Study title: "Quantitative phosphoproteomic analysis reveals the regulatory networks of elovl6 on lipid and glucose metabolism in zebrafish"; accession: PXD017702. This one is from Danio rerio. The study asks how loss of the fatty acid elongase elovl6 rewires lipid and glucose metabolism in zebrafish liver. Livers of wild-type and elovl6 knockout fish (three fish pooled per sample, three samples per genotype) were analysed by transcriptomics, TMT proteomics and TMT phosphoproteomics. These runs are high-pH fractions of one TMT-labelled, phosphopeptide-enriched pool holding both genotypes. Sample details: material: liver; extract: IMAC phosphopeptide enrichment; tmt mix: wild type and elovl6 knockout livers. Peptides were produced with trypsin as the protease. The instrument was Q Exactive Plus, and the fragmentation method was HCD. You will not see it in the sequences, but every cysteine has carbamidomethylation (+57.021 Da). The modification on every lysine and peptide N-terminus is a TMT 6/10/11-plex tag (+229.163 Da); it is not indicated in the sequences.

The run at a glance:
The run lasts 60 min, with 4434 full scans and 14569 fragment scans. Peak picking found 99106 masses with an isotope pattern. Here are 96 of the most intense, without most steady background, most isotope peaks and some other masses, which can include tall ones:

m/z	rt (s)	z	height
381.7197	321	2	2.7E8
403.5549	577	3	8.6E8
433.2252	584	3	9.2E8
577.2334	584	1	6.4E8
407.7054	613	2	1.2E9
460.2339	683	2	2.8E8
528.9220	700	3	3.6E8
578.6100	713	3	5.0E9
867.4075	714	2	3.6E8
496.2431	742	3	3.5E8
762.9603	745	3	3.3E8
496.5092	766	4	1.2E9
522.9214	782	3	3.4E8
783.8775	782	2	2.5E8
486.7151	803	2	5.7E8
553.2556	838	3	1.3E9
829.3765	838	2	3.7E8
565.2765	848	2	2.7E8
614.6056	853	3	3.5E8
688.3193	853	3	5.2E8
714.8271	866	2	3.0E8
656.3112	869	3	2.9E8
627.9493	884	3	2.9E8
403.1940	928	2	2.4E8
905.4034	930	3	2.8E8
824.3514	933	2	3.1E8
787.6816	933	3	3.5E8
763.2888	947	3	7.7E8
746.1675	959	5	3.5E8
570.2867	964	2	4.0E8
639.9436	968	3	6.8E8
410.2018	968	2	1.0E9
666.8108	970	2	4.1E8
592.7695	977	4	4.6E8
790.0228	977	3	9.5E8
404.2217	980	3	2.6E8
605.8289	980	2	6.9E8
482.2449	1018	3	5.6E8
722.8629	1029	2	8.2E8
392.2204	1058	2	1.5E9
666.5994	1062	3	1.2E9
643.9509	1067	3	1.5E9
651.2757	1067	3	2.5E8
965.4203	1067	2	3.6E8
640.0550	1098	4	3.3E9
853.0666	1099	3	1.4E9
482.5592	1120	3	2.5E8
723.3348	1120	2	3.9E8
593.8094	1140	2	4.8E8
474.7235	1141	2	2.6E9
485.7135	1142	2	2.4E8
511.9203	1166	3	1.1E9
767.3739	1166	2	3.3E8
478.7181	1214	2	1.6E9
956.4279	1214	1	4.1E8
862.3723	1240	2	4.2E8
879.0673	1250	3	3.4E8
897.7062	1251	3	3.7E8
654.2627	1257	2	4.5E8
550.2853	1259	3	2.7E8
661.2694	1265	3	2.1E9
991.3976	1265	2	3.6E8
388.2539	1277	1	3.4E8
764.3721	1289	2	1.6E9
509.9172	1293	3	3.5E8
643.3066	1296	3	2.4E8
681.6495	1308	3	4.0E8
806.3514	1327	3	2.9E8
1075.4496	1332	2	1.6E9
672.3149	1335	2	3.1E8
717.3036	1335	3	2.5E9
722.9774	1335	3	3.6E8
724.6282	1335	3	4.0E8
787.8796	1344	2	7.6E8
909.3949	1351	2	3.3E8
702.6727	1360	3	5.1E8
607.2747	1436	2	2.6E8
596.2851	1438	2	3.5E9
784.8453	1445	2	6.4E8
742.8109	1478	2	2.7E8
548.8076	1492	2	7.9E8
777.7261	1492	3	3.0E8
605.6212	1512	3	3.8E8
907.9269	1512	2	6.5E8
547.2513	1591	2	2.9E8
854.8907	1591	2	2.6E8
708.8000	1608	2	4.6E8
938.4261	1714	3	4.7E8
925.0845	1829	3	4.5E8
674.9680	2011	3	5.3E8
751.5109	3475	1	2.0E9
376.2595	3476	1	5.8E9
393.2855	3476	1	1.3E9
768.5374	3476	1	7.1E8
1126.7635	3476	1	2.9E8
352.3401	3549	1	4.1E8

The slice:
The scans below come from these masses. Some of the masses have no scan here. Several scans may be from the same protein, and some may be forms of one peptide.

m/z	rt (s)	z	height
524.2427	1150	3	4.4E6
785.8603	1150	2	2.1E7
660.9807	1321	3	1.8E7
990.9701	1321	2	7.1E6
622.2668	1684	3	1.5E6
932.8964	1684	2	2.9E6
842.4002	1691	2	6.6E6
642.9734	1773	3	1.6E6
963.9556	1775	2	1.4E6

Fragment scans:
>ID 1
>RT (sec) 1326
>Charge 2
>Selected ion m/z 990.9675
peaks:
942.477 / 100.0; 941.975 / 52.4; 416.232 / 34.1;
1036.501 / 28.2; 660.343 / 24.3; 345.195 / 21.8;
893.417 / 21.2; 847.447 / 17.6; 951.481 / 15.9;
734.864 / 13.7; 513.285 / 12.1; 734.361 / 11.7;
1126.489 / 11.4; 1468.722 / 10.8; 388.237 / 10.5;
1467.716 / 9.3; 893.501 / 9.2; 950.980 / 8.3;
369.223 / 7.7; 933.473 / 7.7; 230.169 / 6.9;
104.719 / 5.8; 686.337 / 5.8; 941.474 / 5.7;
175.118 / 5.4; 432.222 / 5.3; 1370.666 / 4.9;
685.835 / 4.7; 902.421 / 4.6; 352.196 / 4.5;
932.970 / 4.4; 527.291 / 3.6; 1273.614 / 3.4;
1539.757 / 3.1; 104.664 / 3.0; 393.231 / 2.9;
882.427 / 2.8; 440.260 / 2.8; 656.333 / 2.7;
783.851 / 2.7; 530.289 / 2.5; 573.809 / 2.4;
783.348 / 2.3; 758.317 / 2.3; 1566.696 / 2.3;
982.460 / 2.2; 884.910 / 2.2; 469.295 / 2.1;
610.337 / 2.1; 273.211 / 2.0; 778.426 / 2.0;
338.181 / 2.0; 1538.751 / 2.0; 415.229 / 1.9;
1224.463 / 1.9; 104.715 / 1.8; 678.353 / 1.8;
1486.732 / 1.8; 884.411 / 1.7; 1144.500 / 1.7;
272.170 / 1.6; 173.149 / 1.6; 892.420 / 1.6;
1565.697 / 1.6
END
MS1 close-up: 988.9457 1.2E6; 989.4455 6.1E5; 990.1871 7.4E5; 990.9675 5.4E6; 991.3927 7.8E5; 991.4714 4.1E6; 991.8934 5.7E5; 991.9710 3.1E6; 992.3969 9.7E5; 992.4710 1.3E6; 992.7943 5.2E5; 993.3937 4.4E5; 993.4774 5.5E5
Peak labels: 175.118: y1; 230.169: intact tag; 272.170: y2; 345.195: b1; 352.196: y3-NH3; 369.223: y3; 388.237: a2; 416.232: b2; 440.260: y4; 513.285: b3; 527.291: y5; 610.337: b4; 656.333: y6; 685.835: y14-H3PO4++; 686.337: y14-H3PO4++ isotope; 734.361: y15-H3PO4++; 734.864: y15-H3PO4++ isotope; 778.426: b6; 783.348: y15++; 783.851: y15++ isotope; 847.447: b7-H3PO4; 882.427: y8; 941.975: prec-H3PO4++; 942.477: prec-H3PO4++ isotope; 1036.501: y10; 1273.614: y13-H3PO4; 1370.666: y14-H3PO4; 1467.716: y15-H3PO4; 1468.722: y15-H3PO4 isotope; 1538.751: y16-H3PO4; 1539.757: y16-H3PO4 isotope; 1565.697: y15; 1566.696: y15 isotope
First choice: DAPPPAS[+79.9663]PGPEESAPPR
P(correct): 0.99
Protein: Transcription factor ETV6 isoform X1 (etv6, A0AC58J558)

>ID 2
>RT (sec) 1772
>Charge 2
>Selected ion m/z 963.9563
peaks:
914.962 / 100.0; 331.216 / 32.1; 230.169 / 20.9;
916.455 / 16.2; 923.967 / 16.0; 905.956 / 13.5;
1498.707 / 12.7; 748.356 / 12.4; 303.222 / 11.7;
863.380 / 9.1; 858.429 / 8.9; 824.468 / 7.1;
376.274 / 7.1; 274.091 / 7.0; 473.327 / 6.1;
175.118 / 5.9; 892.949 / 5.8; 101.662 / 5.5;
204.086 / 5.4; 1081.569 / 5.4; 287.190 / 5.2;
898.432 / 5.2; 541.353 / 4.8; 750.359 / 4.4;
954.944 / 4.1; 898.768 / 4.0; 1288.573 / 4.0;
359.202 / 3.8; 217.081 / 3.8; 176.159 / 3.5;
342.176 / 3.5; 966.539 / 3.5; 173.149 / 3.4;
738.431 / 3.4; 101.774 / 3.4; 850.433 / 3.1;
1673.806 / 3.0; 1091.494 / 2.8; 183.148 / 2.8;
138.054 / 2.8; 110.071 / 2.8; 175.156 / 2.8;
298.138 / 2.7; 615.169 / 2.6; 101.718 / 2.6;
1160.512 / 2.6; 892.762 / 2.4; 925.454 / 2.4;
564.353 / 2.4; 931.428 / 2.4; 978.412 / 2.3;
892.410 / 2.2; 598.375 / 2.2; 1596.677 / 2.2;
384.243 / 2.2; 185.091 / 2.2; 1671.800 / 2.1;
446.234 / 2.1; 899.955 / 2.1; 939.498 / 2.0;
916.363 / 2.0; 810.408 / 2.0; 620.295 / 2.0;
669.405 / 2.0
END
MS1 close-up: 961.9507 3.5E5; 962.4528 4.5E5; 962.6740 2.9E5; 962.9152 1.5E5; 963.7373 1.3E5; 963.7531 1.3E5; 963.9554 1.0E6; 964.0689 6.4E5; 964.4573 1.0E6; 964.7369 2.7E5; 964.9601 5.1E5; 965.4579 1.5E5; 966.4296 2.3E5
Peak labels: 175.118: y1; 185.091: internal-SP; 230.169: intact tag; 303.222: a1; 331.216: b1; 342.176: y3-NH3; 359.202: y3; 446.234: y4; 541.353: b3; 598.375: b4; 620.295: y6; 669.405: b5; 738.431: b6-H3PO4; 748.356: y7; 863.380: y8; 914.962: prec-H3PO4++; 954.944: prec-H2O++; 966.539: b8-H3PO4; 978.412: y9; 1081.569: b9-H3PO4; 1091.494: y10; 1160.512: y11-H3PO4; 1288.573: y13-H3PO4; 1498.707: y15-H3PO4; 1596.677: y15
First choice: TPLGAS[+79.9663]LDDQSSSPSR
P(correct): 0.99
Protein: Protein ITPRID2 isoform X1 (itprid2, A0AC58GHL7)

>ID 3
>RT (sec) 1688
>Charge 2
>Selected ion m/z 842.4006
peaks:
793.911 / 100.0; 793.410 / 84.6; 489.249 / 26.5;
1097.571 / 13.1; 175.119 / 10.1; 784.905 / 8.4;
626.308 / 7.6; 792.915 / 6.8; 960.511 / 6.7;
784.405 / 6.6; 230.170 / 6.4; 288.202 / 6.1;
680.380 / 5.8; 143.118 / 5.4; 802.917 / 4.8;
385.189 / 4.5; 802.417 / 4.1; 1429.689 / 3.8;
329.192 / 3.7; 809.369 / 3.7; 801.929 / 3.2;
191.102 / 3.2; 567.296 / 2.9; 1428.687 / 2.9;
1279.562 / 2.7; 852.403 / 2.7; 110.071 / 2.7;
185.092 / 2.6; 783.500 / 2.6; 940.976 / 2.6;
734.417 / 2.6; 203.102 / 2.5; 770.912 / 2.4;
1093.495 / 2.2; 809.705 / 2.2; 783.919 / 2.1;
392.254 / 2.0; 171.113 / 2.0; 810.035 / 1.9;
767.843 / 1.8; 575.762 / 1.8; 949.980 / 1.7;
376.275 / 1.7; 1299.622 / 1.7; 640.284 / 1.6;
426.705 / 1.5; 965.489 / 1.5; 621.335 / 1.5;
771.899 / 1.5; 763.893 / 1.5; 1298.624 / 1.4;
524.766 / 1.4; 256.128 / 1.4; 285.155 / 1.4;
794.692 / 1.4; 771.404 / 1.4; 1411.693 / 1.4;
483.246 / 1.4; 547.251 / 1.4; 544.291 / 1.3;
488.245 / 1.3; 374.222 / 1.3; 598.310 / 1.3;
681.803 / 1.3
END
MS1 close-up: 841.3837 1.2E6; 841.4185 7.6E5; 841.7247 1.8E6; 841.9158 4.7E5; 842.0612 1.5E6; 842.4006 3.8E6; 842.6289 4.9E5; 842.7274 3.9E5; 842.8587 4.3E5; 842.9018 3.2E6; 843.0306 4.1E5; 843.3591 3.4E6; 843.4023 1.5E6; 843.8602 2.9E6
Peak labels: 110.071: H immonium; 175.119: y1; 230.170: intact tag; 288.202: y2; 374.222: b2; 426.705: b6++; 483.246: b7++; 489.249: b3; 524.766: b8-H3PO4++; 598.310: a4; 621.335: y5-H3PO4; 626.308: b4; 734.417: y6-H3PO4; 793.410: prec-H3PO4++; 793.911: prec-H3PO4++ isotope; 852.403: b6; 960.511: y8-H3PO4; 965.489: b7; 1097.571: y9-H3PO4; 1298.624: b10-H3PO4; 1299.622: y11-H3PO4; 1411.693: b11-H3PO4
First choice: GSDHPEIT[+79.9663]YSLR
P(correct): 0.70
Runners-up: GSDHPEITYS[+79.9663]LR 0.30
Protein: Disheveled-associated activator of morphogenesis 1 isoform X1 (daam1a, A0AC58HQS3)

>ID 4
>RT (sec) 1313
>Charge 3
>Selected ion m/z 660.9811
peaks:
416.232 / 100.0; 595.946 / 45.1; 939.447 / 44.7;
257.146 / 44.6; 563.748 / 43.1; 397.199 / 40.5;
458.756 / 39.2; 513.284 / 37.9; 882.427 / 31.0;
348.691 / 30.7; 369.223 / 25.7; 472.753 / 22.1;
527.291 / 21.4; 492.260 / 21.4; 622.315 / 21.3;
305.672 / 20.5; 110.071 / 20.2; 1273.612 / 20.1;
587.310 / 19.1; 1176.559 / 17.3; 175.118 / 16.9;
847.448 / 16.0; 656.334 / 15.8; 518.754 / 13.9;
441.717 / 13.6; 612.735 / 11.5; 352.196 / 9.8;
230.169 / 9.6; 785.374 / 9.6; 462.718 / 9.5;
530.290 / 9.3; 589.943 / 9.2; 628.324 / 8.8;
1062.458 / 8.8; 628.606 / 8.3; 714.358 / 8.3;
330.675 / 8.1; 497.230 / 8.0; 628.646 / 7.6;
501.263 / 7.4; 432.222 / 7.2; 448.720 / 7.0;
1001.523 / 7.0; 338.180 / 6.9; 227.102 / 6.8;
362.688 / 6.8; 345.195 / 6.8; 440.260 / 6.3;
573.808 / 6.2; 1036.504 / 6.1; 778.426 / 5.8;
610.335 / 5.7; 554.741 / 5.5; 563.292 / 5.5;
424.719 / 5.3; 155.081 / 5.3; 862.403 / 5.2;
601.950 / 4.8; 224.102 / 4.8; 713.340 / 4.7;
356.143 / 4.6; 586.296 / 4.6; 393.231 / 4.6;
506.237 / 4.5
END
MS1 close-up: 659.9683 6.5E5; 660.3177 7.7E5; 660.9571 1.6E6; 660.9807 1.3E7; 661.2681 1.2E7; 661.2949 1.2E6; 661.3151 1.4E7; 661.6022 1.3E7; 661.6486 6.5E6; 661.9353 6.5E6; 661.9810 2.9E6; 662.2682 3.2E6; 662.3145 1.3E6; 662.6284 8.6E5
Same neutral mass as scan 1, at another charge and at about the same time. Shared peaks include scan 1's b6, y1, y3, y4, y5, y6, y8 and y10.
Peak labels: 155.081: internal-PG; 175.118: y1; 227.102: internal-PE; 230.169: intact tag; 345.195: b1; 352.196: y3-NH3; 356.143: internal-PEE; 369.223: y3; 416.232: b2; 440.260: y4; 441.717: y8++; 513.284: b3; 518.754: y10++; 527.291: y5; 610.335: b4; 628.324: prec-H3PO4+++; 656.334: y6; 778.426: b6; 785.374: y7; 847.448: b7-H3PO4; 882.427: y8; 939.447: y9; 1001.523: b9-H3PO4; 1036.504: y10; 1176.559: y12-H3PO4; 1273.612: y13-H3PO4
First choice: DAPPPAS[+79.9663]PGPEESAPPR
P(correct): 0.99
Protein: Transcription factor ETV6 isoform X1 (etv6, A0AC58J558)

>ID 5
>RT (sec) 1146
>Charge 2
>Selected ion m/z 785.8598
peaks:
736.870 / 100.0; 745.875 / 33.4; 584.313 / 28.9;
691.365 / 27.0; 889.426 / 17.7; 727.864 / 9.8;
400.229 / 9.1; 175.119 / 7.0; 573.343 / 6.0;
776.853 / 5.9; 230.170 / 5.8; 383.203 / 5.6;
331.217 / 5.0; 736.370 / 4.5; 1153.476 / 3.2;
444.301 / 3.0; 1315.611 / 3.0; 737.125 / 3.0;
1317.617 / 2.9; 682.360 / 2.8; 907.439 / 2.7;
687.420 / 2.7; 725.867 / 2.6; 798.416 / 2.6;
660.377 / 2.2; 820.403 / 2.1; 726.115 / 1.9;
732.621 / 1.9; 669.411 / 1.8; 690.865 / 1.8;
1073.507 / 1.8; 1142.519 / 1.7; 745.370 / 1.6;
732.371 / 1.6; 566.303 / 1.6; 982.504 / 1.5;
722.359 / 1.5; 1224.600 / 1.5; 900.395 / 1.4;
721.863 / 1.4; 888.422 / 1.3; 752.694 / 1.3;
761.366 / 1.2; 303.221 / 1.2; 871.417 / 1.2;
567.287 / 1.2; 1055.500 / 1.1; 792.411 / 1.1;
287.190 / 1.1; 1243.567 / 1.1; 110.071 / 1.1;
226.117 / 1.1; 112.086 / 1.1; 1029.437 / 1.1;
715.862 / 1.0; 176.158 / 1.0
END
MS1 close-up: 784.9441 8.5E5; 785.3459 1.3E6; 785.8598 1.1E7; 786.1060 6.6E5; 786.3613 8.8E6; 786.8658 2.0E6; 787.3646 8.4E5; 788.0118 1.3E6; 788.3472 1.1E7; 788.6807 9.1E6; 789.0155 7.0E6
Peak labels: 112.086: R-NH3 immonium; 175.119: y1; 226.117: internal-PQ; 230.170: intact tag; 303.221: a1; 331.217: b1; 383.203: y3-NH3; 400.229: y3; 444.301: b2; 566.303: y5-H2O; 567.287: y5-NH3; 573.343: b3; 584.313: y5; 660.377: b4; 736.870: prec-H3PO4++; 776.853: prec-H2O++; 792.411: a5; 820.403: b5; 889.426: b6-H3PO4; 900.395: y8-H3PO4; 1029.437: y9-H3PO4; 1073.507: b8-H3PO4; 1142.519: y10-H3PO4; 1153.476: b8-H2O
First choice: TLESCS[+79.9663]PSPQR
P(correct): 0.98
Protein: Protein ITPRID2 isoform X1 (itprid2, A0AC58GHL7)

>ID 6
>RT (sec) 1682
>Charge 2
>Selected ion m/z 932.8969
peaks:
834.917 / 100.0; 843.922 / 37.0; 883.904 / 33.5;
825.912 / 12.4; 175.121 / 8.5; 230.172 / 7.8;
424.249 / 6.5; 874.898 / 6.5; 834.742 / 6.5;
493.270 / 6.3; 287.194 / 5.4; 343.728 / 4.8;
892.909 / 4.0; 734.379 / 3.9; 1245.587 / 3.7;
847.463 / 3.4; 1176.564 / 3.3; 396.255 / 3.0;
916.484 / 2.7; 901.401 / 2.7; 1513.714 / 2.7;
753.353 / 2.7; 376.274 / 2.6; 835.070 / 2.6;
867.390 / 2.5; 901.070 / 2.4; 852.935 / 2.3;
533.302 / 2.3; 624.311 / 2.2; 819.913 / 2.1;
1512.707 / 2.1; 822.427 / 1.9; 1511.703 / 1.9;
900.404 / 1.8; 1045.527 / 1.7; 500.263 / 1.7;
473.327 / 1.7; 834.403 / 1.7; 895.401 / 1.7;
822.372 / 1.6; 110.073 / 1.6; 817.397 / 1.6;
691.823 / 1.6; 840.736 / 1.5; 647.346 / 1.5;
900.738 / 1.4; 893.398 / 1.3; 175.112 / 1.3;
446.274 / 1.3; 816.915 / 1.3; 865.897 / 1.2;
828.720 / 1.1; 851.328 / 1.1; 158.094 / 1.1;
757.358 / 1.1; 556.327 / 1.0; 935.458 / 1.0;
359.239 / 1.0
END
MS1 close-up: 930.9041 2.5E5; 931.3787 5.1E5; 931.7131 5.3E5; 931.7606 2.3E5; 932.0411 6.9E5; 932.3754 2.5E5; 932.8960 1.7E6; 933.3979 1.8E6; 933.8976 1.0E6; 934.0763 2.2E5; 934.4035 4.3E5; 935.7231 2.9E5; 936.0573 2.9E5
Peak labels: 110.073: H immonium; 158.094: y1-NH3; 175.121: y1; 230.172: intact tag; 287.194: b1; 359.239: y3; 396.255: a2; 424.249: b2; 446.274: y4; 493.270: b3-H3PO4; 533.302: y5; 624.311: b4-H3PO4; 647.346: y6; 734.379: y7; 753.353: b5-H3PO4; 847.463: y8; 851.328: b5; 883.904: prec-H3PO4++; 916.484: y9-H3PO4; 1045.527: y10-H3PO4; 1176.564: y11-H3PO4
First choice: GHS[+79.9663]MES[+79.9663]LSNSSALR
P(correct): 0.99
Protein: Protein ITPRID2 isoform X1 (itprid2, A0AC58GHL7)

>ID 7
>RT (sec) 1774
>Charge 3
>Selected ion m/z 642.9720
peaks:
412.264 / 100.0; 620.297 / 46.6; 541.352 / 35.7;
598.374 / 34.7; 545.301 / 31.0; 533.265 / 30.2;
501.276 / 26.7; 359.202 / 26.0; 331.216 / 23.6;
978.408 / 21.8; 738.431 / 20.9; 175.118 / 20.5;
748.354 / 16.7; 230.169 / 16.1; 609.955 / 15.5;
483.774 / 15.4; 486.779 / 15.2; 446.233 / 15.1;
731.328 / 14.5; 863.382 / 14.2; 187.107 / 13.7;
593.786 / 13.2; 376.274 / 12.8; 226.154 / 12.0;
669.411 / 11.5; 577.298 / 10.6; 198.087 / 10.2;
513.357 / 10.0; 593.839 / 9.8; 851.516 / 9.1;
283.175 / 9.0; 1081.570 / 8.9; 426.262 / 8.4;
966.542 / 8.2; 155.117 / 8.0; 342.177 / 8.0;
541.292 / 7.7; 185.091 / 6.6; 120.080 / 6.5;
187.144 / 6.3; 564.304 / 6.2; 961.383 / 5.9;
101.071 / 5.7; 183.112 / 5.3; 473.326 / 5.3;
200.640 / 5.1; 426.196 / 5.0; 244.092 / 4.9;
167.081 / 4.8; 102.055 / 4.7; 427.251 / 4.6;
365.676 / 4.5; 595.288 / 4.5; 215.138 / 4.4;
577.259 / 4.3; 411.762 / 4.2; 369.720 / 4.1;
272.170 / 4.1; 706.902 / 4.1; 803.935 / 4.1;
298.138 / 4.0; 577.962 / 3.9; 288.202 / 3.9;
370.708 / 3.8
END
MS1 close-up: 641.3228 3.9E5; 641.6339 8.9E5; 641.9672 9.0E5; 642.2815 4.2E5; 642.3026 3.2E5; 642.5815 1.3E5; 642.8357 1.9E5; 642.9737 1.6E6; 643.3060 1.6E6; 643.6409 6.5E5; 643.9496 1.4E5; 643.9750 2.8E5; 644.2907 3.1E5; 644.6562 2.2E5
The same neutral mass as scan 2, at another charge and at about the same time. Recurring here: scan 2's b5, y1, y3, y4, y6, y7, y8 and y9.
Peak labels: 101.071: Q immonium; 167.081: internal-SP-H2O; 175.118: y1; 185.091: internal-SP; 230.169: intact tag; 244.092: internal-DQ; 331.216: b1; 342.177: y3-NH3; 359.202: y3; 365.676: y7-H2O++; 446.233: y4; 513.357: a3; 533.265: y5; 541.352: b3; 598.374: b4; 620.297: y6; 669.411: b5; 731.328: y7-NH3; 738.431: b6-H3PO4; 748.354: y7; 851.516: b7-H3PO4; 863.382: y8; 961.383: y9-NH3; 966.542: b8-H3PO4; 978.408: y9; 1081.570: b9-H3PO4
First choice: TPLGAS[+79.9663]LDDQSSSPSR
P(correct): 0.99
Protein: Protein ITPRID2 isoform X1 (itprid2, A0AC58GHL7)

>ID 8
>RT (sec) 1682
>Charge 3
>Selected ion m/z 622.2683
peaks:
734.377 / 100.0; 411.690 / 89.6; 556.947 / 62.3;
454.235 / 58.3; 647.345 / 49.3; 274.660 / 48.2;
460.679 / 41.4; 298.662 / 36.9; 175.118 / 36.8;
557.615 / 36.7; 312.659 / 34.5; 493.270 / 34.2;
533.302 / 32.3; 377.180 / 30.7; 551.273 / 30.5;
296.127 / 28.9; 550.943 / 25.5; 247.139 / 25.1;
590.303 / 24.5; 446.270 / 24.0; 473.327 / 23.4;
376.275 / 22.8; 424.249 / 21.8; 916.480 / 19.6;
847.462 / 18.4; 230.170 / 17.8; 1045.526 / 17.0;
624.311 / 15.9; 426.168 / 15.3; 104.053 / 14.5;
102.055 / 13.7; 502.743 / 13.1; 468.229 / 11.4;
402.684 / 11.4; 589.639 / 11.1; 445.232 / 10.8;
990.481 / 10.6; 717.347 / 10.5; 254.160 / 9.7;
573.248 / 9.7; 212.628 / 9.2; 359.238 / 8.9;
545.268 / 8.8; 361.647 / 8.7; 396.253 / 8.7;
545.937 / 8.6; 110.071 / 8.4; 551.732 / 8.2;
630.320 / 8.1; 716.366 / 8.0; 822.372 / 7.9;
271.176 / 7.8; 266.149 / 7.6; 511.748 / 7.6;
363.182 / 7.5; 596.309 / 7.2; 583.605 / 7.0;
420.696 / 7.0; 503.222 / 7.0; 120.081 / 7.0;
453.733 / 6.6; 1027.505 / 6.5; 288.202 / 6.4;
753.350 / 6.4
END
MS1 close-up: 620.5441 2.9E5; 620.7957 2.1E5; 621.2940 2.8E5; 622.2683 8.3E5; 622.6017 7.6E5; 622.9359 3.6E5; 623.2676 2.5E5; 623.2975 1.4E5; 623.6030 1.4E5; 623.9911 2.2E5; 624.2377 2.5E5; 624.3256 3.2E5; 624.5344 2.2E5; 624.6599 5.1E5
Same neutral mass as scan 6, in a different charge state and at about the same time. Shared peaks include scan 6's b2, y1, y3, y4, y5, y6, y7 and y8.
Peak labels: 102.055: E immonium; 104.053: M immonium; 110.071: H immonium; 175.118: y1; 212.628: b2++; 230.170: intact tag; 247.139: b3-H3PO4++; 271.176: y2-NH3; 288.202: y2; 296.127: b3++; 312.659: b4-H3PO4++; 359.238: y3; 361.647: b4++; 377.180: b5-H3PO4++; 396.253: a2; 424.249: b2; 426.168: b5++; 446.270: y4; 460.679: b6-H3PO4++; 493.270: b3-H3PO4; 533.302: y5; 624.311: b4-H3PO4; 630.320: y6-NH3; 647.345: y6; 716.366: y7-H2O; 717.347: y7-NH3; 734.377: y7; 753.350: b5-H3PO4; 847.462: y8; 916.480: y9-H3PO4; 1045.526: y10-H3PO4
First choice: GHS[+79.9663]MES[+79.9663]LSNSSALR
P(correct): 0.99
Protein: Protein ITPRID2 isoform X1 (itprid2, A0AC58GHL7)

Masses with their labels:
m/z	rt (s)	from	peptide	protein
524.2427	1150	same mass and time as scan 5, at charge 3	TLESCS[+79.9663]PSPQR	itprid2
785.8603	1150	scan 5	TLESCS[+79.9663]PSPQR	itprid2
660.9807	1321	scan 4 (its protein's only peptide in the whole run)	DAPPPAS[+79.9663]PGPEESAPPR	etv6 (rests on one peptide)
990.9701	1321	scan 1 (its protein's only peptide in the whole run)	DAPPPAS[+79.9663]PGPEESAPPR	etv6 (rests on one peptide)
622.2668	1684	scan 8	GHS[+79.9663]MES[+79.9663]LSNSSALR	itprid2
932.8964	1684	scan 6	GHS[+79.9663]MES[+79.9663]LSNSSALR	itprid2
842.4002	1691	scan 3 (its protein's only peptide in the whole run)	GSDHPEIT[+79.9663]YSLR (site uncertain)	daam1a (rests on one peptide)
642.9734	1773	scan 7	TPLGAS[+79.9663]LDDQSSSPSR	itprid2
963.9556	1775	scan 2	TPLGAS[+79.9663]LDDQSSSPSR	itprid2

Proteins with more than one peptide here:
- Scans 2, 5, 6, 7 and 8: 3 peptides of Protein ITPRID2 isoform X1 (itprid2, A0AC58GHL7). These scans cover residues 69-84, 1090-1103 and 1146-1156 of its 1274 residues.